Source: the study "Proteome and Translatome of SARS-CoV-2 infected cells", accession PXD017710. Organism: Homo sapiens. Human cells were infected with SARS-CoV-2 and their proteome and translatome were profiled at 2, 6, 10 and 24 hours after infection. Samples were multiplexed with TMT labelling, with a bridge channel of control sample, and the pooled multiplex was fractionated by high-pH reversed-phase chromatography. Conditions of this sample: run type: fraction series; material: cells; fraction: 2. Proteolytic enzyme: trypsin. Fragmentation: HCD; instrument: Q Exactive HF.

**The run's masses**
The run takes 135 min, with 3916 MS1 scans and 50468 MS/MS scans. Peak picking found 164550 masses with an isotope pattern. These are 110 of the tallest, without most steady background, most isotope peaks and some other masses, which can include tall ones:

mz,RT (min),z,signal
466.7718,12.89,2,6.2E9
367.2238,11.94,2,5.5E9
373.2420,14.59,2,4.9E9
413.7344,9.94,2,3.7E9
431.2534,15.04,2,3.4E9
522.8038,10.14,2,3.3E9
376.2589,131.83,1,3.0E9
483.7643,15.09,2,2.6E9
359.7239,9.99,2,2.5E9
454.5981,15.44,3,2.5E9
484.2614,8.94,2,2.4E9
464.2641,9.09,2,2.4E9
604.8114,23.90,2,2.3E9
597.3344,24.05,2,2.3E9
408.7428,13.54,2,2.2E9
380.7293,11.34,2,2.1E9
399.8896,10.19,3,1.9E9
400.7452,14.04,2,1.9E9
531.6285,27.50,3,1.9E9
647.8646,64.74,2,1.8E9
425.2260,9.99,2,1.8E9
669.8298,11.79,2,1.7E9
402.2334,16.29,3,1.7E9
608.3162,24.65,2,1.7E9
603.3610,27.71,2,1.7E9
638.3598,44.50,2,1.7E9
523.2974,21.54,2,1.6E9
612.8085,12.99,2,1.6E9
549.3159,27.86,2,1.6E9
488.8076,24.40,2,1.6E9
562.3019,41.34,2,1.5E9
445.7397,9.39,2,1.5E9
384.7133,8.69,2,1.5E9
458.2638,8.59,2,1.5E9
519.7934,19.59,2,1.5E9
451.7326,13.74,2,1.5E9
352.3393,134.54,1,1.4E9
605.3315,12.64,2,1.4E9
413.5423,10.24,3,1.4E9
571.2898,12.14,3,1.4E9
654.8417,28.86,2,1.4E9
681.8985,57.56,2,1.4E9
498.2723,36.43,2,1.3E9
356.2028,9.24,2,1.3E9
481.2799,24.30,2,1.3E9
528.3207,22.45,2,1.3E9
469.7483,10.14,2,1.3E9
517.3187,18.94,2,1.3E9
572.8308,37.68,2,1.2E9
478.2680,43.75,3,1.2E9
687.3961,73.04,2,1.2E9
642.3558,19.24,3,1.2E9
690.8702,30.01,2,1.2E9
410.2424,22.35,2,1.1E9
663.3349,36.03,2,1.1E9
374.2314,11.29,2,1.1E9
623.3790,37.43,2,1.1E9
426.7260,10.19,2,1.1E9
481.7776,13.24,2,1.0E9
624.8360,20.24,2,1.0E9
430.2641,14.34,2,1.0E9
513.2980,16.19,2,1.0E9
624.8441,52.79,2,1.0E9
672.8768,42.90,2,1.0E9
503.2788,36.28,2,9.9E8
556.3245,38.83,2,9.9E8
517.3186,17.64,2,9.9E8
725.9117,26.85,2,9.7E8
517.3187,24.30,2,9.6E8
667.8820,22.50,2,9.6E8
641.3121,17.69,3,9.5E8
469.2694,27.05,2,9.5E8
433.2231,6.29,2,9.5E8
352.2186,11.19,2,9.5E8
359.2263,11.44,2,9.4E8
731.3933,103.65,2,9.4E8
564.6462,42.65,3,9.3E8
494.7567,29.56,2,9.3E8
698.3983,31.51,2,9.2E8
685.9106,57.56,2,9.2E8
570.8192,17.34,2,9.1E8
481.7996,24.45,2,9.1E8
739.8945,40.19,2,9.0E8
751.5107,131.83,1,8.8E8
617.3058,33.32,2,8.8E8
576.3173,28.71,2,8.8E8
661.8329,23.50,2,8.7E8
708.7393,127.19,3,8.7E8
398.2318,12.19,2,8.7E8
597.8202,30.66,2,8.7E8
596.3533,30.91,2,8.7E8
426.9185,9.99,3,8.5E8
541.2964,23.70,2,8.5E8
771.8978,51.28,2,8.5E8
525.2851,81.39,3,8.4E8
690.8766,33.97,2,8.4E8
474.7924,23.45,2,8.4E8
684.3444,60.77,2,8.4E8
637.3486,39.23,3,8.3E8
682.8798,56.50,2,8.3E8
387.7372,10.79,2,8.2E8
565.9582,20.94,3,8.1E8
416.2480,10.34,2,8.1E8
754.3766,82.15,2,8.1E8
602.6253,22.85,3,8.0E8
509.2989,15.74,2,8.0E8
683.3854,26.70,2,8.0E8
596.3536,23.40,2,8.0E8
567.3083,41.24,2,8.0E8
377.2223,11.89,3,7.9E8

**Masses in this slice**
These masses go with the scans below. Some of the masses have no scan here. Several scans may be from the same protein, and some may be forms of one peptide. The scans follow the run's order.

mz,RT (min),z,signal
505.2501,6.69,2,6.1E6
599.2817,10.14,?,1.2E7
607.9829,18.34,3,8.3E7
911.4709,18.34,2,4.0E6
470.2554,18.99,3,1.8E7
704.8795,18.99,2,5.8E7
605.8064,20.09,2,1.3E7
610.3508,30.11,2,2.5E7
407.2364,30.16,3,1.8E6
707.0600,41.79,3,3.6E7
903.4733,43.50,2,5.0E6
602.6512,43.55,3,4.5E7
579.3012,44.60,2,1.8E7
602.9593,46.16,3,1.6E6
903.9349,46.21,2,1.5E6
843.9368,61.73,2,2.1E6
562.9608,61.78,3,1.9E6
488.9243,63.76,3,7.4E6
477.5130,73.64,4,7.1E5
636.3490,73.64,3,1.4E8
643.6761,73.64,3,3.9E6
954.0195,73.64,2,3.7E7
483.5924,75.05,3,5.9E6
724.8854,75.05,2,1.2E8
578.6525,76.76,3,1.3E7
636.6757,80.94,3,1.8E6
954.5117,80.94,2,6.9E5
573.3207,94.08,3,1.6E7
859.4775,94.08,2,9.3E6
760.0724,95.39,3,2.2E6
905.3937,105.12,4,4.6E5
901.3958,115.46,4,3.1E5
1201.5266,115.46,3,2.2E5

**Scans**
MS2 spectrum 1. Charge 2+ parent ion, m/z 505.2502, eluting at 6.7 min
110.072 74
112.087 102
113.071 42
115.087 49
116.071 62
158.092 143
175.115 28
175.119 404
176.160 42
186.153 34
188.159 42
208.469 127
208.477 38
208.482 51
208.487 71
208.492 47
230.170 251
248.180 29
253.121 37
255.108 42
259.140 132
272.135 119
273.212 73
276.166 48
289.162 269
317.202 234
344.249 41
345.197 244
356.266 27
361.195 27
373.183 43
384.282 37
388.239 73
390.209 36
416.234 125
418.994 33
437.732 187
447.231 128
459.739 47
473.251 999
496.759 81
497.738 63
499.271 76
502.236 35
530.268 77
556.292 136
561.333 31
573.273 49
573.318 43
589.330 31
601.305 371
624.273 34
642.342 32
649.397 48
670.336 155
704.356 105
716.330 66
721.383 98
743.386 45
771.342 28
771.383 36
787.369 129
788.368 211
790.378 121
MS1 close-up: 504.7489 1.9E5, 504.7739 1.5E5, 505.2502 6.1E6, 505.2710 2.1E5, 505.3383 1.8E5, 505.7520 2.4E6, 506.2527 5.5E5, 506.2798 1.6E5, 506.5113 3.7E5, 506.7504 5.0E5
Top candidate: [+229.1629]-DAM[+15.9949]GNTR (0.99)
Source protein: Isoform 2 of Receptor-type tyrosine-protein phosphatase kappa (PTPRK, Q15262-2) (or a close relative)
Annotation:
- immonium R-NH3, 112.087
- y(1)-NH3+, 158.092
- y(1)+, 175.119
- whole tag, 230.170
- y(2)-NH3+, 259.140
- y(2)+, 276.166
- a(1)+, 317.202
- b(1)+, 345.197
- y(3)-NH3+, 373.183
- a(2)+, 388.239
- y(3)+, 390.209
- b(2)+, 416.234
- y(4)+, 447.231
- precursor-CH4SO++, 473.251
- b(3)-CH4SO+, 499.271
- y(5)-CH4SO+, 530.268
- b(4)-CH4SO+, 556.292
- y(6)-CH4SO+, 601.305
- b(5)-CH4SO+, 670.336
- b(5)-H2O+, 716.330
- b(6)-CH4SO+, 771.383

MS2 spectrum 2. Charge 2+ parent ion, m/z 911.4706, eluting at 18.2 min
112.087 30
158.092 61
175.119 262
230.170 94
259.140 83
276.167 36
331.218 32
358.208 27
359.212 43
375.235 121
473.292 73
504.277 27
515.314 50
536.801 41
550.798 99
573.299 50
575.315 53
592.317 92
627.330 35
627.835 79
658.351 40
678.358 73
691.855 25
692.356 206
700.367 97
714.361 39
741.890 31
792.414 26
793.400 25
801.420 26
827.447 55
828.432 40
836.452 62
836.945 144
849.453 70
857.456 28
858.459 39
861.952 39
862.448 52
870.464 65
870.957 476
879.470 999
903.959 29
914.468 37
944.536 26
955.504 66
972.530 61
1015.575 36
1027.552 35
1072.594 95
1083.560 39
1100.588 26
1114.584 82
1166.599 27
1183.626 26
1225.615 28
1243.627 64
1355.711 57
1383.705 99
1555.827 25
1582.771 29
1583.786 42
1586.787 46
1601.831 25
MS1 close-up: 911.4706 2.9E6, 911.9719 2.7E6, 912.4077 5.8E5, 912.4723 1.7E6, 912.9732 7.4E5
Top candidate: [+229.1629]-ERESLQQM[+15.9949]AEVTR (0.99)
Source protein: Glucosidase 2 subunit beta (PRKCSH, P14314)
Annotation:
- immonium R-NH3, 112.087
- y(1)-NH3+, 158.092
- y(1)+, 175.119
- whole tag, 230.170
- y(2)-NH3+, 259.140
- y(2)+, 276.167
- a(1)+, 331.218
- y(3)-NH3+, 358.208
- b(1)+, 359.212
- y(3)+, 375.235
- y(4)+, 504.277
- b(2)+, 515.314
- b(7)++, 550.798
- y(5)+, 575.315
- b(3)-NH3+, 627.330
- y(6)-CH4SO+, 658.351
- b(4)-NH3+, 714.361
- b(5)-NH3+, 827.447
- precursor-CH4SO++, 879.470
- y(8)-CH4SO+, 914.468
- a(6)+, 944.536
- b(6)-NH3+, 955.504
- b(6)+, 972.530
- y(9)-CH4SO+, 1027.552
- a(7)+, 1072.594
- b(7)-NH3+, 1083.560
- b(7)+, 1100.588
- y(10)-CH4SO+, 1114.584
- b(8)-CH4SO+, 1183.626
- y(11)-CH4SO+, 1243.627
- b(10)-CH4SO+, 1383.705

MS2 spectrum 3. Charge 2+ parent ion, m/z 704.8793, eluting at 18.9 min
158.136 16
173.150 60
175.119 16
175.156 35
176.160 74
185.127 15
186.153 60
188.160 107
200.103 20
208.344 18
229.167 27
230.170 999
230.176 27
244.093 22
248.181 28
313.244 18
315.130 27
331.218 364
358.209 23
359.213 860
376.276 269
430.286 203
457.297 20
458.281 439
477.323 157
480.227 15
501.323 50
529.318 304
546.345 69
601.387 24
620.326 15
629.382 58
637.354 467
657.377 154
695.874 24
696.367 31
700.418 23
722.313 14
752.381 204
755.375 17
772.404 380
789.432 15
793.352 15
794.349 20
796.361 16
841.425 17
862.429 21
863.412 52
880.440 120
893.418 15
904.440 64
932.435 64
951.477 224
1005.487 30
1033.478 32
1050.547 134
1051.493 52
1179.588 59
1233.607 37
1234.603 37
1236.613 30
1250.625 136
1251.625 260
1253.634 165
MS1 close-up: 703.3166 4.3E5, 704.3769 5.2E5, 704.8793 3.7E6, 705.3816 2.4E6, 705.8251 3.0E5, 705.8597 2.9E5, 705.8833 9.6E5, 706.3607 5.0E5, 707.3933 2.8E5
Top candidate: [+229.1629]-EVAQDC[+57.0215]TK[+229.1629] (0.99)
Source protein: Mitochondrial import receptor subunit TOM70 (TOMM70, O94826)
Annotation:
- int. AQ, 200.103
- whole tag, 230.170
- int. QD, 244.093
- int. AQD, 315.130
- a(1)+, 331.218
- b(1)+, 359.213
- y(1)+, 376.276
- a(2)+, 430.286
- b(2)+, 458.281
- y(2)+, 477.323
- a(3)+, 501.323
- b(3)+, 529.318
- y(3)-NH3+, 620.326
- a(4)+, 629.382
- y(3)+, 637.354
- b(4)+, 657.377
- precursor-H2O++, 695.874
- precursor-NH3++, 696.367
- y(4)+, 752.381
- b(5)-NH3+, 755.375
- b(5)+, 772.404
- y(5)-H2O+, 862.429
- y(5)-NH3+, 863.412
- y(5)+, 880.440
- a(6)+, 904.440
- b(6)+, 932.435
- y(6)+, 951.477
- a(7)+, 1005.487
- b(7)+, 1033.478
- y(7)+, 1050.547

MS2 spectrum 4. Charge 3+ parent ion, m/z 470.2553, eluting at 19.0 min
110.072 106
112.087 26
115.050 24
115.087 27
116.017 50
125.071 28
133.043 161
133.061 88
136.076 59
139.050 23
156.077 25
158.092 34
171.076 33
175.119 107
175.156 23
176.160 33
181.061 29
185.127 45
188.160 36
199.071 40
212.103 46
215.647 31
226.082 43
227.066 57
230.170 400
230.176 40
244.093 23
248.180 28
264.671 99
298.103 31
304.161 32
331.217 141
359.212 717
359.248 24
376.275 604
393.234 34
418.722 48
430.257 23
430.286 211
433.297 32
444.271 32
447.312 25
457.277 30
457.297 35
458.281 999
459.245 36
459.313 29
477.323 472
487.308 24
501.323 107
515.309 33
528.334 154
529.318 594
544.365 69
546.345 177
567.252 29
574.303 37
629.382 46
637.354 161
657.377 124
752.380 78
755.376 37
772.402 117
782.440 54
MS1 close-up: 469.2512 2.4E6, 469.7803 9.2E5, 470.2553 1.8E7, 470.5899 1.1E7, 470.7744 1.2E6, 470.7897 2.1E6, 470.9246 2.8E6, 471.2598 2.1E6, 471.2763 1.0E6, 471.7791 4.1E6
Same neutral mass as scan 3, in a different charge state and at about the same time. Recurring here: that scan's b(2)+, b(3)+, b(4)+, b(5)+, y(1)+, y(2)+, y(3)+ and y(4)+.
Top candidate: [+229.1629]-EVAQDC[+57.0215]TK[+229.1629] (0.99)
Source protein: Mitochondrial import receptor subunit TOM70 (TOMM70, O94826)
Annotation:
- immonium C(cam), 133.043
- whole tag, 230.170
- int. QD, 244.093
- a(1)+, 331.217
- b(1)+, 359.212
- y(1)-NH3+, 359.248
- y(1)+, 376.275
- a(2)+, 430.286
- b(2)+, 458.281
- y(2)-H2O+, 459.313
- y(2)+, 477.323
- a(3)+, 501.323
- b(3)+, 529.318
- a(4)+, 629.382
- y(3)+, 637.354
- b(4)+, 657.377
- y(4)+, 752.380
- b(5)-NH3+, 755.376
- b(5)+, 772.402

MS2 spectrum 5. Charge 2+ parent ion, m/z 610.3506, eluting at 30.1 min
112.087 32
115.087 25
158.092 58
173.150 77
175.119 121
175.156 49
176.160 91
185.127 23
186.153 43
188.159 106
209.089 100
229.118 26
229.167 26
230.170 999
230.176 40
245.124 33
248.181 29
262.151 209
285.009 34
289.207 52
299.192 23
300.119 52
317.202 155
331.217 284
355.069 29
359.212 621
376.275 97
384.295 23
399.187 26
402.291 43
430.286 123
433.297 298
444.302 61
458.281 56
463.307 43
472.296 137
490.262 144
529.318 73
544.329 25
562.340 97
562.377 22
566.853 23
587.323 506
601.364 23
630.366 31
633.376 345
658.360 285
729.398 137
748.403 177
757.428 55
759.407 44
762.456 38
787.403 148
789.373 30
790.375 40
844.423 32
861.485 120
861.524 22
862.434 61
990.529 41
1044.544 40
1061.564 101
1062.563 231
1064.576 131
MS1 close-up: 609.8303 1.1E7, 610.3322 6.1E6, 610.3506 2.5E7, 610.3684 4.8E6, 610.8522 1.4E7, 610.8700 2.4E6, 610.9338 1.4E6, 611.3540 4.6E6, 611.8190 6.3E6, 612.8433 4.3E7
Top candidate: [+229.1629]-EIDAEGK[+229.1629] (0.99)
Source protein: Mitochondrial import receptor subunit TOM70 (TOMM70, O94826)
Annotation:
- int. ID, 229.118
- whole tag, 230.170
- a(1)+, 331.217
- b(1)+, 359.212
- y(1)+, 376.275
- y(2)+, 433.297
- a(2)+, 444.302
- b(2)+, 472.296
- y(3)-H2O+, 544.329
- y(3)+, 562.340
- b(3)+, 587.323
- a(4)+, 630.366
- y(4)+, 633.376
- b(4)+, 658.360
- y(5)+, 748.403
- a(5)+, 759.407
- b(5)+, 787.403
- b(6)+, 844.423
- y(6)+, 861.485

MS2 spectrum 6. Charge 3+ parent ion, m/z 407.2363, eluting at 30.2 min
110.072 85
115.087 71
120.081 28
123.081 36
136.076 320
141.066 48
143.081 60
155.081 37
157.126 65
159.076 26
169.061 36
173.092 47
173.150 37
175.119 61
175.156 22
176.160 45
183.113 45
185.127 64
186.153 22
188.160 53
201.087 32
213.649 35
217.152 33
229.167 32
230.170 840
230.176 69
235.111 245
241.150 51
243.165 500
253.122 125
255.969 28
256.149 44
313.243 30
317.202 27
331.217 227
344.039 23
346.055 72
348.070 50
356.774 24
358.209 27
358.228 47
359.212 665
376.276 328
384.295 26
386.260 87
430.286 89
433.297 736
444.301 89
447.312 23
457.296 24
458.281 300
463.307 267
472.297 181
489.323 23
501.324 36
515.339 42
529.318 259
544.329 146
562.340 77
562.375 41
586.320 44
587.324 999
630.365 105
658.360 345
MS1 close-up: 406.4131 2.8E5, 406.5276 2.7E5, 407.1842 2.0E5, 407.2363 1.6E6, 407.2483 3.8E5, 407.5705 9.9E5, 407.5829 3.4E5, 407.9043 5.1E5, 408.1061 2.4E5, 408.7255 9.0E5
Same neutral mass as scan 5, at another charge and at about the same time. The peaks in common include that scan's b(1)+, b(2)+, b(3)+, b(4)+, y(1)+, y(2)+ and y(3)+.
Top candidate: [+229.1629]-EIDAEGK[+229.1629] (0.99)
Source protein: Mitochondrial import receptor subunit TOM70 (TOMM70, O94826)
Annotation:
- int. AE-CO, 173.092
- int. AE, 201.087
- y(2)++, 217.152
- whole tag, 230.170
- a(1)+, 331.217
- b(1)+, 359.212
- y(1)+, 376.276
- y(2)+, 433.297
- a(2)+, 444.301
- b(2)+, 472.297
- y(3)-H2O+, 544.329
- y(3)+, 562.340
- b(3)+, 587.324
- a(4)+, 630.365
- b(4)+, 658.360

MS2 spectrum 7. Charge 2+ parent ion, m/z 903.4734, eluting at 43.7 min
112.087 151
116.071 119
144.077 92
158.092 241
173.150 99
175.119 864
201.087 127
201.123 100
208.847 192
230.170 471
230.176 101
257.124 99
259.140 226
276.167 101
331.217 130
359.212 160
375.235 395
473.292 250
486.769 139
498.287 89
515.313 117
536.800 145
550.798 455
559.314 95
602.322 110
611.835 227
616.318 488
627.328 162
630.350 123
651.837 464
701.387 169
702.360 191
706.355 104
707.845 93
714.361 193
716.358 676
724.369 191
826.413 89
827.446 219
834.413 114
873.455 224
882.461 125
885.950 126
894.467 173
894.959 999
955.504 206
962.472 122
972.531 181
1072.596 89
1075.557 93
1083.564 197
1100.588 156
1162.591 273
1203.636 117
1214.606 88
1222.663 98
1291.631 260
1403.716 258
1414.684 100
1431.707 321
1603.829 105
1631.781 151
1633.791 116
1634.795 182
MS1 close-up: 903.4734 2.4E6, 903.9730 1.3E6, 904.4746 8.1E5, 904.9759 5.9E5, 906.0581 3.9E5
Against scan 2, this peptide measures about 15.99 Da lighter. The peaks in common include scan 2's b(1)+, b(2)+, b(6)+, b(7)+, b(7)++, y(1)+, y(2)+ and y(3)+.
Top candidate: [+229.1629]-ERESLQQMAEVTR (0.99)
Source protein: Glucosidase 2 subunit beta (PRKCSH, P14314)
Annotation:
- immonium R-NH3, 112.087
- y(1)-NH3+, 158.092
- y(1)+, 175.119
- int. AE, 201.087
- int. SL, 201.123
- whole tag, 230.170
- int. QQ, 257.124
- y(2)-NH3+, 259.140
- y(2)+, 276.167
- a(1)+, 331.217
- b(1)+, 359.212
- y(3)+, 375.235
- b(6)++, 486.769
- b(2)-NH3+, 498.287
- b(2)+, 515.313
- b(7)++, 550.798
- b(8)++, 616.318
- b(3)-NH3+, 627.328
- b(9)++, 651.837
- y(6)+, 706.355
- b(10)-NH3++, 707.845
- b(4)-NH3+, 714.361
- b(10)++, 716.358
- y(12)++, 724.369
- b(5)-NH3+, 827.446
- y(7)+, 834.413
- precursor-H2O++, 894.467
- precursor-NH3++, 894.959
- b(6)-NH3+, 955.504
- y(8)+, 962.472
- b(6)+, 972.531
- a(7)+, 1072.596
- y(9)+, 1075.557
- b(7)-NH3+, 1083.564
- b(7)+, 1100.588
- y(10)+, 1162.591
- b(8)-NH3+, 1214.606
- y(11)+, 1291.631
- a(10)+, 1403.716
- b(10)-NH3+, 1414.684
- b(10)+, 1431.707

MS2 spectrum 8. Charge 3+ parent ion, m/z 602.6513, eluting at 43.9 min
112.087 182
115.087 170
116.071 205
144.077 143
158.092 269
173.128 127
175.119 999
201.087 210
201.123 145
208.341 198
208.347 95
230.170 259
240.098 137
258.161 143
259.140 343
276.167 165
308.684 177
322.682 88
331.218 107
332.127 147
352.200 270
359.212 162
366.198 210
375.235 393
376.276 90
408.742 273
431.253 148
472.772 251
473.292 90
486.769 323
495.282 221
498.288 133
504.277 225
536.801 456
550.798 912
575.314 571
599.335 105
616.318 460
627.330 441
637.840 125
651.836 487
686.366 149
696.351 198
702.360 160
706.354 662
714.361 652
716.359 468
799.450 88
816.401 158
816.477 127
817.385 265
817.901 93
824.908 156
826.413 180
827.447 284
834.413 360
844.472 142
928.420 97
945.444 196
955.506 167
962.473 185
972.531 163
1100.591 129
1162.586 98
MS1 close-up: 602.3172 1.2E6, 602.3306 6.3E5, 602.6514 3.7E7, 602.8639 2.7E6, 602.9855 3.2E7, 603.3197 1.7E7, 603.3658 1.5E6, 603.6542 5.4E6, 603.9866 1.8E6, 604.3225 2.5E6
The same neutral mass as scan 7, at another charge and at about the same time. Recurring here: that scan's b(10)++, y(1)+, y(2)+, y(3)+, y(6)+, y(7)+, y(8)+ and y(10)+.
Top candidate: [+229.1629]-ERESLQQMAEVTR (0.99)
Source protein: Glucosidase 2 subunit beta (PRKCSH, P14314)
Annotation:
- immonium R-NH3, 112.087
- y(1)-NH3+, 158.092
- int. SL-CO, 173.128
- y(1)+, 175.119
- int. AE, 201.087
- int. SL, 201.123
- whole tag, 230.170
- b(2)++, 258.161
- y(2)-NH3+, 259.140
- y(2)+, 276.167
- b(3)++, 322.682
- a(1)+, 331.218
- int. MAE, 332.127
- b(1)+, 359.212
- b(4)++, 366.198
- y(3)+, 375.235
- b(6)++, 486.769
- b(2)-NH3+, 498.288
- y(4)+, 504.277
- b(7)++, 550.798
- y(5)+, 575.314
- b(8)++, 616.318
- b(3)-NH3+, 627.330
- b(9)++, 651.836
- y(6)+, 706.354
- b(4)-NH3+, 714.361
- b(10)++, 716.359
- a(5)+, 816.477
- y(7)-NH3+, 817.385
- b(5)-NH3+, 827.447
- y(7)+, 834.413
- b(5)+, 844.472
- y(8)-NH3+, 945.444
- b(6)-NH3+, 955.506
- y(8)+, 962.473
- b(6)+, 972.531
- b(7)+, 1100.591
- y(10)+, 1162.586

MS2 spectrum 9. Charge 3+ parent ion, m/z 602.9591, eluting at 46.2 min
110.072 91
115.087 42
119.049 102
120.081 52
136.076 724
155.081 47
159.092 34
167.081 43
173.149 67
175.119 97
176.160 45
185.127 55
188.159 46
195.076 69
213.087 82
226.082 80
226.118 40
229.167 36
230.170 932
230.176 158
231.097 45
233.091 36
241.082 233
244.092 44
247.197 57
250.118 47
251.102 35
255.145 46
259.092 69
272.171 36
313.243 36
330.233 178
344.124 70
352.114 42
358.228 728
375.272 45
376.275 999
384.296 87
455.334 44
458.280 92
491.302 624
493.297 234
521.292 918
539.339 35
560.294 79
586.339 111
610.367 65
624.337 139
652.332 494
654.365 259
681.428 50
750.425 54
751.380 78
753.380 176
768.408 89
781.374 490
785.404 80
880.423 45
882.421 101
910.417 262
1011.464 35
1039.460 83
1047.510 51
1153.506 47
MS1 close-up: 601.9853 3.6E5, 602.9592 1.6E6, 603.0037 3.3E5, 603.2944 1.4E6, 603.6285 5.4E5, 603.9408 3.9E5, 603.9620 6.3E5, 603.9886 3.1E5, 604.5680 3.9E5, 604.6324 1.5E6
Top candidate: [+229.1629]-QYMEEENYDK[+229.1629] (0.99)
Source protein: Mitochondrial import receptor subunit TOM70 (TOMM70, O94826)
Annotation:
- immonium Y, 136.076
- int. EN-H2O, 226.082
- whole tag, 230.170
- int. EE-CO, 231.097
- int. EE-H2O, 241.082
- int. EN, 244.092
- int. EE, 259.092
- a(1)+, 330.233
- b(1)+, 358.228
- y(1)+, 376.275
- y(2)+, 491.302
- a(2)+, 493.297
- b(2)+, 521.292
- a(3)+, 624.337
- b(3)+, 652.332
- y(3)+, 654.365
- y(4)-NH3+, 751.380
- a(4)+, 753.380
- y(4)+, 768.408
- b(4)+, 781.374
- y(5)-NH3+, 880.423
- a(5)+, 882.421
- b(5)+, 910.417
- a(6)+, 1011.464
- b(6)+, 1039.460
- b(7)+, 1153.506

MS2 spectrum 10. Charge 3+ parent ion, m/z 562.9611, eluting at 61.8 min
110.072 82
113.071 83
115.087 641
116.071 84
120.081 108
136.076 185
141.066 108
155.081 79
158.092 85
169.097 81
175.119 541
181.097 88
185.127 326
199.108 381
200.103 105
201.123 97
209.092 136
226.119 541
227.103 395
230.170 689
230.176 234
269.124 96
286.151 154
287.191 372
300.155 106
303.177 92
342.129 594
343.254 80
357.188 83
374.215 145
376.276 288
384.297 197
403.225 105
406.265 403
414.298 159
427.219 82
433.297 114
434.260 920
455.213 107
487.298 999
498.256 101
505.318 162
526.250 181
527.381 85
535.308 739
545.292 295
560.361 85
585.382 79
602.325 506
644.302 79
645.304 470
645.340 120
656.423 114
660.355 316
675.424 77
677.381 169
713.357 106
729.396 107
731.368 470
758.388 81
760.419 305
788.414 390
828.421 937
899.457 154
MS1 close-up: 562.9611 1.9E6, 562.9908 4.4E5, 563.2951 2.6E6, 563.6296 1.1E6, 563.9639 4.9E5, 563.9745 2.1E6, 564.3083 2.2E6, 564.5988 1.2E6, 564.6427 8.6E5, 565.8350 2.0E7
Top candidate: [+229.1629]-GFEPQAPEDLAQR (0.99)
Source protein: DNA-directed RNA polymerase II subunit GRINL1A (POLR2M, P0CAP2)
Annotation:
- immonium F, 120.081
- y(1)-NH3+, 158.092
- int. AP, 169.097
- y(1)+, 175.119
- int. LA, 185.127
- int. EP-CO, 199.108
- int. QA, 200.103
- int. EP-H2O, 209.092
- int. PQ, 226.119
- int. EP, 227.103
- whole tag, 230.170
- y(2)-NH3+, 286.151
- b(1)+, 287.191
- int. DLA, 300.155
- y(2)+, 303.177
- int. PED, 342.129
- y(3)-NH3+, 357.188
- y(3)+, 374.215
- a(2)+, 406.265
- b(2)+, 434.260
- int. PEDL, 455.213
- y(4)+, 487.298
- int. PEDLA, 526.250
- a(3)+, 535.308
- b(3)-H2O+, 545.292
- y(5)+, 602.325
- b(4)+, 660.355
- y(6)-H2O+, 713.357
- y(6)+, 731.368
- a(5)+, 760.419
- b(5)+, 788.414
- y(7)+, 828.421
- y(8)+, 899.457

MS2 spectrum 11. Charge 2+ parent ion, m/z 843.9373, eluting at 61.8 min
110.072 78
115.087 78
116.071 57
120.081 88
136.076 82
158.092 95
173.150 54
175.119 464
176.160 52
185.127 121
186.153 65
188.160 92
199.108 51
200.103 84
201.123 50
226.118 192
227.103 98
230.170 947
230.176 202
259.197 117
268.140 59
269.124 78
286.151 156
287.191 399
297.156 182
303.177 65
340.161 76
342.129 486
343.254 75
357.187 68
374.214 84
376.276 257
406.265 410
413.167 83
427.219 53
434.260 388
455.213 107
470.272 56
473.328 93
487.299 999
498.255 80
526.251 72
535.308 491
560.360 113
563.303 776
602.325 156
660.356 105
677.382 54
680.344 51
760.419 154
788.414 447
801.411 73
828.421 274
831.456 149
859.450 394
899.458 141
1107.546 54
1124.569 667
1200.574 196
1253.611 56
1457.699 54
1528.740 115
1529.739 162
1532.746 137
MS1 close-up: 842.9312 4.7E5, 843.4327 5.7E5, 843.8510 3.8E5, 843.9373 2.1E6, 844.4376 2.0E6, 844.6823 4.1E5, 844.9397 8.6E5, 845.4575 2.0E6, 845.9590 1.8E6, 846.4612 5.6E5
Same neutral mass as scan 10, in a different charge state and at about the same time. The peaks in common include scan 10's b(5)+, y(1)+, y(2)+, y(3)+, y(4)+, y(5)+, y(7)+ and y(8)+.
Top candidate: [+229.1629]-GFEPQAPEDLAQR (0.99)
Source protein: DNA-directed RNA polymerase II subunit GRINL1A (POLR2M, P0CAP2)
Annotation:
- immonium F, 120.081
- y(1)-NH3+, 158.092
- y(1)+, 175.119
- int. LA, 185.127
- int. EP-CO, 199.108
- int. QA, 200.103
- int. PQ, 226.118
- int. EP, 227.103
- whole tag, 230.170
- a(1)+, 259.197
- y(2)-NH3+, 286.151
- b(1)+, 287.191
- int. PQA, 297.156
- y(2)+, 303.177
- int. PED, 342.129
- y(3)-NH3+, 357.187
- y(3)+, 374.214
- a(2)+, 406.265
- int. APED, 413.167
- b(2)+, 434.260
- int. PEDL, 455.213
- y(4)-NH3+, 470.272
- y(4)+, 487.299
- int. PEDLA, 526.251
- a(3)+, 535.308
- b(3)+, 563.303
- y(5)+, 602.325
- b(4)+, 660.356
- a(5)+, 760.419
- b(5)+, 788.414
- y(7)+, 828.421
- a(6)+, 831.456
- b(6)+, 859.450
- y(8)+, 899.458
- y(10)-NH3+, 1107.546
- y(10)+, 1124.569
- b(9)+, 1200.574
- y(11)+, 1253.611

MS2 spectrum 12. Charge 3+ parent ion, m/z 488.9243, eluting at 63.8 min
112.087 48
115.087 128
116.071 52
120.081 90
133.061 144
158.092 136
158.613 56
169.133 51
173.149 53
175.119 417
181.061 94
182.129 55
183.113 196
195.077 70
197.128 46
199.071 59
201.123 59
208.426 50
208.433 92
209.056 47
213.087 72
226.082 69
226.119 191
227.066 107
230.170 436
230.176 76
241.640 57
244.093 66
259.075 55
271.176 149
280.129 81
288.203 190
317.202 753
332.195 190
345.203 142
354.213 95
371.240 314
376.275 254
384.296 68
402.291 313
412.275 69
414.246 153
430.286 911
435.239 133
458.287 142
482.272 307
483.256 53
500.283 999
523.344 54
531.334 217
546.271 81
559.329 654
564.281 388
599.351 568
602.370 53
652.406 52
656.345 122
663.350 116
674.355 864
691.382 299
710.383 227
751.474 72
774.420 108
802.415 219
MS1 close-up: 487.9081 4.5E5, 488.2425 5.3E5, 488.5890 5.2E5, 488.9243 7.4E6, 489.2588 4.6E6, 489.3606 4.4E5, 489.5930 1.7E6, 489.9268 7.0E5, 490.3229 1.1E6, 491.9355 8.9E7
Top candidate: [+229.1629]-SLEDQVEM[+15.9949]LR (0.99)
Source protein: Glucosidase 2 subunit beta (PRKCSH, P14314)
Annotation:
- immonium R-NH3, 112.087
- y(1)-NH3+, 158.092
- y(1)+, 175.119
- whole tag, 230.170
- int. DQ, 244.093
- y(2)-NH3+, 271.176
- y(2)+, 288.203
- b(1)+, 317.202
- y(3)-CH4SO+, 371.240
- a(2)+, 402.291
- b(2)-H2O+, 412.275
- b(2)+, 430.286
- y(3)+, 435.239
- y(4)-CH4SO+, 500.283
- a(3)+, 531.334
- y(4)-H2O+, 546.271
- b(3)+, 559.329
- y(4)+, 564.281
- y(5)-CH4SO+, 599.351
- b(4)-H2O+, 656.345
- y(5)+, 663.350
- b(4)+, 674.355
- a(5)+, 774.420
- b(5)+, 802.415

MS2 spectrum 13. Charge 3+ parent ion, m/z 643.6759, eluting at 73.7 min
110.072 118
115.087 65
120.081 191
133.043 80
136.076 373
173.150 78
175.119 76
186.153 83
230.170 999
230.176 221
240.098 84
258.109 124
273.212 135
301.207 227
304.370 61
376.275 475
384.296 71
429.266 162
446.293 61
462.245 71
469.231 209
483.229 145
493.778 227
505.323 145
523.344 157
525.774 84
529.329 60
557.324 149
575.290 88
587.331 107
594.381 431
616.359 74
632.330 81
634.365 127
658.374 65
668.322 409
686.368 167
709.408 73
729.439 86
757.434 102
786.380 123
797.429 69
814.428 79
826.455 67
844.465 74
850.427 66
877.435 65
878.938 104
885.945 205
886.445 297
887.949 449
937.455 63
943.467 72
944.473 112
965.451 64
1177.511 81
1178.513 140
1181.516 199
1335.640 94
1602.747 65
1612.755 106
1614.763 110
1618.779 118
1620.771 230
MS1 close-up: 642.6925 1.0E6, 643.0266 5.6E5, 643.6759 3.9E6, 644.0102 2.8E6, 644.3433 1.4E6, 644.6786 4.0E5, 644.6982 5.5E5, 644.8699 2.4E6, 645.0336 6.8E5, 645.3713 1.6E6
Top candidate: [+229.1629]-AQQEQELAADAFK[+229.1629] + a sodium ion in place of a proton (+21.982 Da) (site open) (0.90)
Source protein: Glucosidase 2 subunit beta (PRKCSH, P14314)
Annotation:
- immonium F, 120.081
- whole tag, 230.170
- int. AAD, 258.109
- a(1)+, 273.212
- b(1)+, 301.207
- y(1)+, 376.275
- b(2)+, 429.266
- y(2)+, 523.344
- a(3)+, 529.329
- b(3)+, 557.324
- y(3)+, 594.381
- a(4)+, 658.374
- b(4)+, 686.368
- y(4)+, 709.408
- b(5)+, 814.428
- a(6)+, 937.455
- b(6)+, 965.451
- b(10)+, 1335.640

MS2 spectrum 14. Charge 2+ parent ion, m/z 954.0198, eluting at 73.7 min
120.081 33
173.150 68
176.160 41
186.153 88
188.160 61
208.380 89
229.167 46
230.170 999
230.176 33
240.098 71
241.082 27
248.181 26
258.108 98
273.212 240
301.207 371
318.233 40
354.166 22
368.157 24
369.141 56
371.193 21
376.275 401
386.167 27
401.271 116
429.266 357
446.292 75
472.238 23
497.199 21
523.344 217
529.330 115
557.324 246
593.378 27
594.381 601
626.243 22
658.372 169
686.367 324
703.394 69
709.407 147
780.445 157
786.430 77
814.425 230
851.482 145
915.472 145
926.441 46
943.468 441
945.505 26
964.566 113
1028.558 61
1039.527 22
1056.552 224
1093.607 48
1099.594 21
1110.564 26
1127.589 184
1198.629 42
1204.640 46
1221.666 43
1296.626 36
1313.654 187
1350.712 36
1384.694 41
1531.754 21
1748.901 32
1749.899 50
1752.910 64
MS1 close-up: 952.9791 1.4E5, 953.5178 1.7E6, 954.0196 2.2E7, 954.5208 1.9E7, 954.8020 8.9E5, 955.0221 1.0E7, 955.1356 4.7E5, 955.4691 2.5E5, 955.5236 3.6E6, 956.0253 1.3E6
Compared with scan 13, this peptide measures about 21.98 Da lighter. Recurring here: that scan's b(2)+, b(3)+, b(4)+, b(5)+, y(1)+, y(2)+, y(3)+ and y(4)+. Shifted by that mass: that scan's b(6)+ to 943.468, b(10)+ to 1313.654.
Top candidate: [+229.1629]-AQQEQELAADAFK[+229.1629] (0.99)
Source protein: Glucosidase 2 subunit beta (PRKCSH, P14314)
Annotation:
- immonium F, 120.081
- whole tag, 230.170
- int. QE-H2O, 240.098
- int. QE, 258.108
- a(1)+, 273.212
- b(1)+, 301.207
- int. QQE-H2O, 368.157
- int. QEL, 371.193
- y(1)+, 376.275
- int. QQE, 386.167
- a(2)+, 401.271
- b(2)+, 429.266
- y(2)+, 523.344
- a(3)+, 529.330
- b(3)+, 557.324
- y(3)+, 594.381
- a(4)+, 658.372
- b(4)+, 686.367
- y(4)+, 709.407
- y(5)+, 780.445
- a(5)+, 786.430
- b(5)+, 814.425
- y(6)+, 851.482
- a(6)+, 915.472
- b(6)-NH3+, 926.441
- b(6)+, 943.468
- precursor-NH3++, 945.505
- y(7)+, 964.566
- a(7)+, 1028.558
- b(7)-NH3+, 1039.527
- b(7)+, 1056.552
- y(8)+, 1093.607
- a(8)+, 1099.594
- b(8)-NH3+, 1110.564
- b(8)+, 1127.589
- b(9)+, 1198.629
- y(9)-NH3+, 1204.640
- y(9)+, 1221.666
- b(10)-NH3+, 1296.626
- b(10)+, 1313.654
- y(10)+, 1350.712
- b(11)+, 1384.694
- b(12)+, 1531.754

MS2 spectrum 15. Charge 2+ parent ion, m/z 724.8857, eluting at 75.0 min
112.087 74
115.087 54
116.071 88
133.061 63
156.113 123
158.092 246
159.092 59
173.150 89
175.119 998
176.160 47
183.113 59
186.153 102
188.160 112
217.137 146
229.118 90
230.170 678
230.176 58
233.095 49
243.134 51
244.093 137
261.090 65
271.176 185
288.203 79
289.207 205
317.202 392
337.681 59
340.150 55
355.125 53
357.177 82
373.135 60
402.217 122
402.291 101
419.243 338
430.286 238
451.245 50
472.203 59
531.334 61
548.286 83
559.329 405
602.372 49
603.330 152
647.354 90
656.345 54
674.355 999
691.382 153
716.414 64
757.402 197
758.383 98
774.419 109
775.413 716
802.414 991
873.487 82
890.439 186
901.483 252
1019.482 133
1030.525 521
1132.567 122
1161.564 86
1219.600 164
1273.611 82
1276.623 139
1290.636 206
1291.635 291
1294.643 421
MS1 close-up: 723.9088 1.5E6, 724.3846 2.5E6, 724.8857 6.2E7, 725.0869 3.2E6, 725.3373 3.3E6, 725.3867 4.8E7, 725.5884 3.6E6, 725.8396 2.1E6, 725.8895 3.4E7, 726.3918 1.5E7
Relative to scan 12, this peptide measures about 15.99 Da lighter. Shared peaks include that scan's b(1)+, b(2)+, b(3)+, b(4)+, b(5)+, y(1)+ and y(2)+. Moved by the same mass: scan 12's y(3)+ to 419.243, y(4)+ to 548.286, y(5)+ to 647.354.
Top candidate: [+229.1629]-SLEDQVEMLR (0.99)
Source protein: Glucosidase 2 subunit beta (PRKCSH, P14314)
Annotation:
- immonium R-NH3, 112.087
- y(1)-NH3+, 158.092
- y(1)+, 175.119
- int. VE, 229.118
- whole tag, 230.170
- int. EM-CO, 233.095
- int. LE, 243.134
- int. DQ, 244.093
- int. EM, 261.090
- y(2)-NH3+, 271.176
- y(2)+, 288.203
- a(1)+, 289.207
- b(1)+, 317.202
- int. EDQ-H2O, 355.125
- int. QVE, 357.177
- int. EDQ, 373.135
- y(3)-NH3+, 402.217
- a(2)+, 402.291
- y(3)+, 419.243
- b(2)+, 430.286
- int. EDQV, 472.203
- a(3)+, 531.334
- y(4)+, 548.286
- b(3)+, 559.329
- y(5)+, 647.354
- b(4)-H2O+, 656.345
- b(4)+, 674.355
- y(6)-H2O+, 757.402
- y(6)-NH3+, 758.383
- a(5)+, 774.419
- y(6)+, 775.413
- b(5)+, 802.414
- a(6)+, 873.487
- y(7)+, 890.439
- b(6)+, 901.483
- y(8)+, 1019.482
- b(7)+, 1030.525
- y(9)+, 1132.567
- b(8)+, 1161.564

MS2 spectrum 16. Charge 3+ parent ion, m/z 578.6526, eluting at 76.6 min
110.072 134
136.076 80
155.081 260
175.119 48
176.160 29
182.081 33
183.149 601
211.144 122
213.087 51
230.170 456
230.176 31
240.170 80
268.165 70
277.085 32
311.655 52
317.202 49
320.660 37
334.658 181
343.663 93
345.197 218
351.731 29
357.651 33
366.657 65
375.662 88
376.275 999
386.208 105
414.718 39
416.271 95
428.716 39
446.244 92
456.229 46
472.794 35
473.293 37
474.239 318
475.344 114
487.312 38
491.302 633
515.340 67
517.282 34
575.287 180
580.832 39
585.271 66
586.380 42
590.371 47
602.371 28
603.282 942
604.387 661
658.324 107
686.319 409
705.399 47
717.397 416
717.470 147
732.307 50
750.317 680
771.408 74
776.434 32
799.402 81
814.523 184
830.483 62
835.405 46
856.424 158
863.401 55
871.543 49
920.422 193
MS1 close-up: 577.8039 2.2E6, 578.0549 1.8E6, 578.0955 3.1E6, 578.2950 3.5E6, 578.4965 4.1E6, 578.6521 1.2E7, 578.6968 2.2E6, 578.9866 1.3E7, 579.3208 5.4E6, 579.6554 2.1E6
Top candidate: [+229.1629]-DEEM[+15.9949]IGPIIDK[+229.1629] (0.99)
Source protein: Obg-like ATPase 1 (OLA1, Q9NTK5)
Annotation:
- int. GP, 155.081
- int. PI-CO, 183.149
- int. PI, 211.144
- whole tag, 230.170
- int. IGP, 268.165
- int. EM[+15.9949], 277.085
- a(1)+, 317.202
- b(1)+, 345.197
- y(1)+, 376.275
- a(2)+, 446.244
- b(2)-H2O+, 456.229
- y(2)-H2O+, 473.293
- b(2)+, 474.239
- y(2)+, 491.302
- a(3)+, 575.287
- b(3)-H2O+, 585.271
- y(3)-H2O+, 586.380
- b(3)+, 603.282
- y(3)+, 604.387
- b(4)-CH4SO+, 686.319
- y(4)+, 717.470
- b(4)-H2O+, 732.307
- b(4)+, 750.317
- b(5)-CH4SO+, 799.402
- y(5)+, 814.523
- a(5)+, 835.405
- b(6)-CH4SO+, 856.424
- b(5)+, 863.401
- y(6)+, 871.543
- b(6)+, 920.422

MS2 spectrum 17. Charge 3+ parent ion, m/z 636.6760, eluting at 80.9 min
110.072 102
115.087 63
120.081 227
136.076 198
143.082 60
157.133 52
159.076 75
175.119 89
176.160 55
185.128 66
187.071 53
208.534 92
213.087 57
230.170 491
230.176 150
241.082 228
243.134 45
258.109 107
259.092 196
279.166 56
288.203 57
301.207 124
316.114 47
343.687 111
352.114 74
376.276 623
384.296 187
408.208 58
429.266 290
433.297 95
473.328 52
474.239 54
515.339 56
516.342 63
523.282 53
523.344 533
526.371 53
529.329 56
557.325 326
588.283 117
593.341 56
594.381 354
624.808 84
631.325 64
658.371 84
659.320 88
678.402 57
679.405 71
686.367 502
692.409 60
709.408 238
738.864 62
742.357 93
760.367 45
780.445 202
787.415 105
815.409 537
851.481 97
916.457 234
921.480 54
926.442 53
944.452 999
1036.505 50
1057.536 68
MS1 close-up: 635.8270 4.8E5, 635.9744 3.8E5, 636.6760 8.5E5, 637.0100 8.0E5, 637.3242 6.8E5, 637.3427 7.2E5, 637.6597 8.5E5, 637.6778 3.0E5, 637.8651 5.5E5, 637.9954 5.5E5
Compared with scan 14, the neutral mass is about 0.98 Da heavier. The peaks in common include scan 14's b(3)+, b(4)+, y(1)+, y(2)+, y(3)+, y(4)+, y(5)+ and y(6)+. Shifted by that mass: that scan's b(5)+ to 815.409, b(6)+ to 944.452, b(7)+ to 1057.536.
Top candidate: [+229.1629]-AQQEQ[+0.9840]ELAADAFK[+229.1629] (0.99)
Source protein: Glucosidase 2 subunit beta (PRKCSH, P14314)
Annotation:
- int. AA-CO, 115.087
- immonium F, 120.081
- int. AA, 143.082
- int. LA-CO, 157.133
- int. AD-CO, 159.076
- int. LA, 185.128
- int. AD, 187.071
- whole tag, 230.170
- int. EQ[+0.9840]-H2O, 241.082
- int. EL, 243.134
- int. QE, 258.109
- int. EQ[+0.9840], 259.092
- b(1)+, 301.207
- y(1)+, 376.276
- b(2)+, 429.266
- y(2)+, 523.344
- a(3)+, 529.329
- b(3)+, 557.325
- y(3)+, 594.381
- a(4)+, 658.371
- b(4)+, 686.367
- y(4)+, 709.408
- y(5)+, 780.445
- a(5)+, 787.415
- b(5)+, 815.409
- y(6)+, 851.481
- a(6)+, 916.457
- b(6)-H2O+, 926.442
- b(6)+, 944.452
- b(7)+, 1057.536

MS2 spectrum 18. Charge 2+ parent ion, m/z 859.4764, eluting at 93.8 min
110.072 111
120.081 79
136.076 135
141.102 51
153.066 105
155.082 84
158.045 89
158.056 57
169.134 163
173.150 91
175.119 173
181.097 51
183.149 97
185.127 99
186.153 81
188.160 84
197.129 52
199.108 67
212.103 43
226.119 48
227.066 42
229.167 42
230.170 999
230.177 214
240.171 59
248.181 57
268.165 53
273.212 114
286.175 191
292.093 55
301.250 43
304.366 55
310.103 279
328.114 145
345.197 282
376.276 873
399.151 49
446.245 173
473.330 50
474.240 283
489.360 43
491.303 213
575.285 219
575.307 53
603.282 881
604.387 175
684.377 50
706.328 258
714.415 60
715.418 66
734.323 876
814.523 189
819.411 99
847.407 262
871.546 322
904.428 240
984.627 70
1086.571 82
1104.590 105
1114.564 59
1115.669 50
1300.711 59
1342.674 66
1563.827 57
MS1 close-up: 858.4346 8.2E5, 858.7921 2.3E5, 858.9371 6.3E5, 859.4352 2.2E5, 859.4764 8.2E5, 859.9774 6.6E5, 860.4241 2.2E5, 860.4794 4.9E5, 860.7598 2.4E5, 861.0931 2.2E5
Against scan 16, this peptide measures about 16.00 Da lighter. The peaks in common include that scan's b(1)+, b(2)+, b(3)+, y(1)+, y(2)+, y(3)+, y(5)+ and y(6)+. Moved by the same mass: scan 16's b(4)+ to 734.323, b(5)+ to 847.407, b(6)+ to 904.428.
Top candidate: [+229.1629]-DEEMIGPIIDK[+229.1629] (0.99)
Source protein: Obg-like ATPase 1 (OLA1, Q9NTK5)
Annotation:
- int. GP, 155.082
- whole tag, 230.170
- int. IGP, 268.165
- b(1)+, 345.197
- y(1)+, 376.276
- a(2)+, 446.245
- b(2)+, 474.240
- y(2)+, 491.303
- a(3)+, 575.285
- b(3)+, 603.282
- y(3)+, 604.387
- a(4)+, 706.328
- b(4)+, 734.323
- y(5)+, 814.523
- a(5)+, 819.411
- b(5)+, 847.407
- y(6)+, 871.546
- b(6)+, 904.428
- y(7)+, 984.627
- a(8)+, 1086.571
- b(8)+, 1114.564
- y(8)+, 1115.669
- b(10)+, 1342.674

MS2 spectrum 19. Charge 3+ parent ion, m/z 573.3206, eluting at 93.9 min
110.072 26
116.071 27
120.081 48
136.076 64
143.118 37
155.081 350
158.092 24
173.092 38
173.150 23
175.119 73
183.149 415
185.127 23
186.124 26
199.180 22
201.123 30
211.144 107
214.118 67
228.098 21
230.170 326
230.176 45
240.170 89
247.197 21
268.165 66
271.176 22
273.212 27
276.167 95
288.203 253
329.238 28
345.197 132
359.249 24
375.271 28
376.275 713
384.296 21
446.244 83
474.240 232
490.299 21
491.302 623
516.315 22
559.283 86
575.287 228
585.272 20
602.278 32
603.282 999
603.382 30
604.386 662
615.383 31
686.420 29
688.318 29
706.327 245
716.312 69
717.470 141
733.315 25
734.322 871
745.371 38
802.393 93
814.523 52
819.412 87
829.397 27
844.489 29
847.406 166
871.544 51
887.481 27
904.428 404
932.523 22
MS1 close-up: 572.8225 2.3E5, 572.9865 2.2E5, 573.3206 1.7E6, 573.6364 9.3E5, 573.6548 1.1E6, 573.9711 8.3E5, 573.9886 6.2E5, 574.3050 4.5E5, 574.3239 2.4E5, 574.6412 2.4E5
The same neutral mass as scan 18, in a different charge state and at about the same time. Shared peaks include scan 18's b(4)+, b(5)+, b(6)+, y(1)+, y(2)+, y(3)+, y(5)+ and y(6)+.
Top candidate: [+229.1629]-DEEMIGPIIDK[+229.1629] (0.99)
Source protein: Obg-like ATPase 1 (OLA1, Q9NTK5)
Annotation:
- int. GP, 155.081
- int. PI-CO, 183.149
- int. PI, 211.144
- whole tag, 230.170
- int. IGP, 268.165
- b(1)+, 345.197
- y(1)-NH3+, 359.249
- y(1)+, 376.275
- a(2)+, 446.244
- b(2)+, 474.240
- y(2)+, 491.302
- a(3)+, 575.287
- b(3)-H2O+, 585.272
- b(3)+, 603.282
- y(3)+, 604.386
- a(4)+, 706.327
- b(4)-H2O+, 716.312
- y(4)+, 717.470
- b(4)+, 734.322
- y(5)+, 814.523
- a(5)+, 819.412
- b(5)-H2O+, 829.397
- b(5)+, 847.406
- y(6)+, 871.544
- b(6)+, 904.428

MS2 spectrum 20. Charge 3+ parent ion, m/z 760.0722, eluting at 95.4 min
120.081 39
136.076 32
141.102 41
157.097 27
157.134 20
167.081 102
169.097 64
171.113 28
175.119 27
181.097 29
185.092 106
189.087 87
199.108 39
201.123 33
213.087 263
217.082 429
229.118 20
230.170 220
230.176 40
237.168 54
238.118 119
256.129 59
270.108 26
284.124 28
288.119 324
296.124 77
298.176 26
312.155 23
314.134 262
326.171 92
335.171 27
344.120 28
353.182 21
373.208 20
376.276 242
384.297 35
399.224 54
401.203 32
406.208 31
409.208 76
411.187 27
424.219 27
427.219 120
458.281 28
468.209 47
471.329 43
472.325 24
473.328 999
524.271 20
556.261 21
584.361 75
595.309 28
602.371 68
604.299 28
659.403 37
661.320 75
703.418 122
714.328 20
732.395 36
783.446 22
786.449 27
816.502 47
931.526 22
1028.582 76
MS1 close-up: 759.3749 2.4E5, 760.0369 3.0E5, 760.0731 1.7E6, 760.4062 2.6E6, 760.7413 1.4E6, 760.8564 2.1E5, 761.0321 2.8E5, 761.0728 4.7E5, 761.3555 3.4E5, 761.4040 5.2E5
Top candidate: SEALPTDLPAPSAPDLTEPK[+229.1629] (0.99)
Source protein: Glucosidase 2 subunit beta (PRKCSH, P14314)
Annotation:
- int. PA-CO, 141.102
- int. PS-CO, 157.097
- int. PS-H2O, 167.081
- int. PA, 169.097
- int. PT-CO, 171.113
- int. PT-H2O, 181.097
- int. PS, 185.092
- a(2)+, 189.087
- int. PT, 199.108
- int. DL-CO, 201.123
- int. PD, 213.087
- b(2)+, 217.082
- int. DL, 229.118
- whole tag, 230.170
- y(2)++, 237.168
- int. APS-H2O, 238.118
- int. APS, 256.129
- b(3)-H2O+, 270.108
- int. APD, 284.124
- b(3)+, 288.119
- int. PTD-H2O, 296.124
- int. PTD, 314.134
- int. DLP, 326.171
- int. PAPS, 353.182
- a(4)+, 373.208
- y(1)+, 376.276
- b(4)+, 401.203
- int. PAPSA, 424.219
- int. LPTD, 427.219
- int. PSAPD, 468.209
- y(2)+, 473.328
- int. PTDLP, 524.271
- int. PDLTE, 556.261
- y(3)-H2O+, 584.361
- int. PTDLPA, 595.309
- y(3)+, 602.371
- y(4)+, 703.418
- b(7)+, 714.328
- y(5)+, 816.502
- y(6)+, 931.526
- y(7)+, 1028.582

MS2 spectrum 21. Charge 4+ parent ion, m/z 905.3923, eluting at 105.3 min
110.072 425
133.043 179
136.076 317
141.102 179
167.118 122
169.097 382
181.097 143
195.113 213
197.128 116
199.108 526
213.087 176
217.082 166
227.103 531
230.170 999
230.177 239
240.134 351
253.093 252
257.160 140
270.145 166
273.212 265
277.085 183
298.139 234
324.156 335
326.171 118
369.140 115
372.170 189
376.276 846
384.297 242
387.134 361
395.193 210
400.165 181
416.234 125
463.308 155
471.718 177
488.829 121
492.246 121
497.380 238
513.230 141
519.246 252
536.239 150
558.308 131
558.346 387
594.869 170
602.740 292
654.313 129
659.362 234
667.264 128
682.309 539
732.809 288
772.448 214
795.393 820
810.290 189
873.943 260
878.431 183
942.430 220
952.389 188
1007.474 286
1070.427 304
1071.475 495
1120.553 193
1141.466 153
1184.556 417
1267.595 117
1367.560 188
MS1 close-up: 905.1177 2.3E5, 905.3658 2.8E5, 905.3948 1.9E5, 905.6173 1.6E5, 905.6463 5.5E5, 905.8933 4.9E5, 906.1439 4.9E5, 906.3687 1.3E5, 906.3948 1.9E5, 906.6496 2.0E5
Top candidate: [+229.1629]-C[+57.0215]EYLM[+15.9949]ELM[+15.9949]TPAAC[+57.0215]PEPPPEAPTEDDHDEL (0.90)
Source protein: Glucosidase 2 subunit beta (PRKCSH, P14314)
Annotation:
- immonium H, 110.072
- immonium C(cam), 133.043
- immonium Y, 136.076
- whole tag, 230.170
- int. PAA, 240.134
- int. TPA, 270.145
- int. PEA, 298.139
- int. PEP, 324.156
- int. C[+57.0215]PE, 387.134
- int. PPEA, 395.193
- int. PAAC[+57.0215], 400.165
- int. PPPEA, 492.246
- y(4)+, 513.230
- b(2)+, 519.246
- a(3)+, 654.313
- b(3)+, 682.309
- y(13)++, 732.809
- b(4)+, 795.393
- b(5)-CH4SO+, 878.431
- b(5)+, 942.430
- b(6)-CH4SO+, 1007.474
- y(9)+, 1070.427
- b(6)+, 1071.475
- b(7)-CH4SO+, 1120.553
- y(10)+, 1141.466
- b(7)+, 1184.556
- b(8)-CH4SO+, 1267.595
- y(12)+, 1367.560

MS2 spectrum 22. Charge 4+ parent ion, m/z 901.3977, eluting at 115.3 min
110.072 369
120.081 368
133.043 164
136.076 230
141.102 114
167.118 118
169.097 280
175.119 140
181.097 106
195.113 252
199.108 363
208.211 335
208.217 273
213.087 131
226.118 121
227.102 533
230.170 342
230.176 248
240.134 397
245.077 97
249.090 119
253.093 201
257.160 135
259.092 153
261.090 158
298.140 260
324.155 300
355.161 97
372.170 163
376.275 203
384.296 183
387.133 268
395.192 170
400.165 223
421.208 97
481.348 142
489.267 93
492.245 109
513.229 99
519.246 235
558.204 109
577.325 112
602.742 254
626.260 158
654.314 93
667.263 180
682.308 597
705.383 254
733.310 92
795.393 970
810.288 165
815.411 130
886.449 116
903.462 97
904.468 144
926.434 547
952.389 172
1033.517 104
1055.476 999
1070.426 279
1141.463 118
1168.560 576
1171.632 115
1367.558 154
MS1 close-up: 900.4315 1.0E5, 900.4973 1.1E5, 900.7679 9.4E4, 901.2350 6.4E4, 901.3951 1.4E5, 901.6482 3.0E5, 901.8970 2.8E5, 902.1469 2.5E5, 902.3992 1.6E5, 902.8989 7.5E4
Against scan 21, this peptide measures about 15.98 Da lighter. Recurring here: that scan's b(2)+, b(3)+, b(4)+, y(4)+, y(9)+, y(10)+ and y(12)+. Shifted by that mass: that scan's b(5)+ to 926.434, b(6)+ to 1055.476, b(7)+ to 1168.560.
Top candidate: [+229.1629]-C[+57.0215]EYLMELM[+15.9949]TPAAC[+57.0215]PEPPPEAPTEDDHDEL (0.90)
Source protein: Glucosidase 2 subunit beta (PRKCSH, P14314)
Annotation:
- immonium H, 110.072
- immonium C(cam), 133.043
- immonium Y, 136.076
- whole tag, 230.170
- int. PAA, 240.134
- int. PEA, 298.140
- int. PEP, 324.155
- int. C[+57.0215]PE, 387.133
- int. PPEA, 395.192
- int. PAAC[+57.0215], 400.165
- int. PEPP, 421.208
- int. PPPEA, 492.245
- y(4)+, 513.229
- b(2)+, 519.246
- int. PTEDD, 558.204
- int. PAAC[+57.0215]PE, 626.260
- a(3)+, 654.314
- b(3)+, 682.308
- b(4)+, 795.393
- b(5)+, 926.434
- b(6)+, 1055.476
- y(9)+, 1070.426
- y(10)+, 1141.463
- b(7)+, 1168.560
- y(12)+, 1367.558

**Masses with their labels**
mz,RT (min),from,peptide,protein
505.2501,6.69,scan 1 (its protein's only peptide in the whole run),[+229.1629]-DAM[+15.9949]GNTR,PTPRK (or a close relative) (rests on one peptide)
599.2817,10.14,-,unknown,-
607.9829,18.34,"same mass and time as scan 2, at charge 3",[+229.1629]-ERESLQQM[+15.9949]AEVTR,PRKCSH
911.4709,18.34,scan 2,[+229.1629]-ERESLQQM[+15.9949]AEVTR,PRKCSH
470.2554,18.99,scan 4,[+229.1629]-EVAQDC[+57.0215]TK[+229.1629],TOMM70
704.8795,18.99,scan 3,[+229.1629]-EVAQDC[+57.0215]TK[+229.1629],TOMM70
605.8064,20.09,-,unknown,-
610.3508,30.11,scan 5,[+229.1629]-EIDAEGK[+229.1629],TOMM70
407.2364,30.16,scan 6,[+229.1629]-EIDAEGK[+229.1629],TOMM70
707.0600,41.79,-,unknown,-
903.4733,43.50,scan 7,[+229.1629]-ERESLQQMAEVTR,PRKCSH
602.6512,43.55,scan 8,[+229.1629]-ERESLQQMAEVTR,PRKCSH
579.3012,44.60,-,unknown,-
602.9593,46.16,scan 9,[+229.1629]-QYMEEENYDK[+229.1629],TOMM70
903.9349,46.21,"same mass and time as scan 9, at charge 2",[+229.1629]-QYMEEENYDK[+229.1629],TOMM70
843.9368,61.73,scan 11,[+229.1629]-GFEPQAPEDLAQR,POLR2M
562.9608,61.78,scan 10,[+229.1629]-GFEPQAPEDLAQR,POLR2M
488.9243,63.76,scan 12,[+229.1629]-SLEDQVEM[+15.9949]LR,PRKCSH
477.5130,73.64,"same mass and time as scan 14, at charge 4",[+229.1629]-AQQEQELAADAFK[+229.1629],PRKCSH
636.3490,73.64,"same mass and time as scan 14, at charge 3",[+229.1629]-AQQEQELAADAFK[+229.1629],PRKCSH
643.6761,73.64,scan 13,"[+229.1629]-AQQEQELAADAFK[+229.1629], carrying a sodium ion in place of a proton (+21.982 Da) at an undetermined site",PRKCSH
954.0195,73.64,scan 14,[+229.1629]-AQQEQELAADAFK[+229.1629],PRKCSH
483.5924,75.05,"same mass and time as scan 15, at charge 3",[+229.1629]-SLEDQVEMLR,PRKCSH
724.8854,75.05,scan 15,[+229.1629]-SLEDQVEMLR,PRKCSH
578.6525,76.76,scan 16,[+229.1629]-DEEM[+15.9949]IGPIIDK[+229.1629],OLA1
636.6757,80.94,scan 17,[+229.1629]-AQQEQ[+0.9840]ELAADAFK[+229.1629],PRKCSH
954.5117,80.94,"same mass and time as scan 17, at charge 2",[+229.1629]-AQQEQ[+0.9840]ELAADAFK[+229.1629],PRKCSH
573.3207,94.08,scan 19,[+229.1629]-DEEMIGPIIDK[+229.1629],OLA1
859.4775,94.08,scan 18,[+229.1629]-DEEMIGPIIDK[+229.1629],OLA1
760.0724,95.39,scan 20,SEALPTDLPAPSAPDLTEPK[+229.1629],PRKCSH
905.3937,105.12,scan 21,[+229.1629]-C[+57.0215]EYLM[+15.9949]ELM[+15.9949]TPAAC[+57.0215]PEPPPEAPTEDDHDEL,PRKCSH
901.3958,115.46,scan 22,[+229.1629]-C[+57.0215]EYLMELM[+15.9949]TPAAC[+57.0215]PEPPPEAPTEDDHDEL,PRKCSH
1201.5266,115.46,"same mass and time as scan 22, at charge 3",[+229.1629]-C[+57.0215]EYLMELM[+15.9949]TPAAC[+57.0215]PEPPPEAPTEDDHDEL,PRKCSH

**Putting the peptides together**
- Scans 2, 7, 8, 12, 13, 14, 15, 17, 20, 21 and 22: 5 peptides of Glucosidase 2 subunit beta (PRKCSH, P14314). These scans cover residues 123-135, 168-177, 207-219, 282-301 and 500-528 of its 528 residues.
- Scans 3, 4, 5, 6 and 9: 3 peptides of Mitochondrial import receptor subunit TOM70 (TOMM70, O94826). These scans cover residues 171-178, 303-312 and 320-326 of its 608 residues.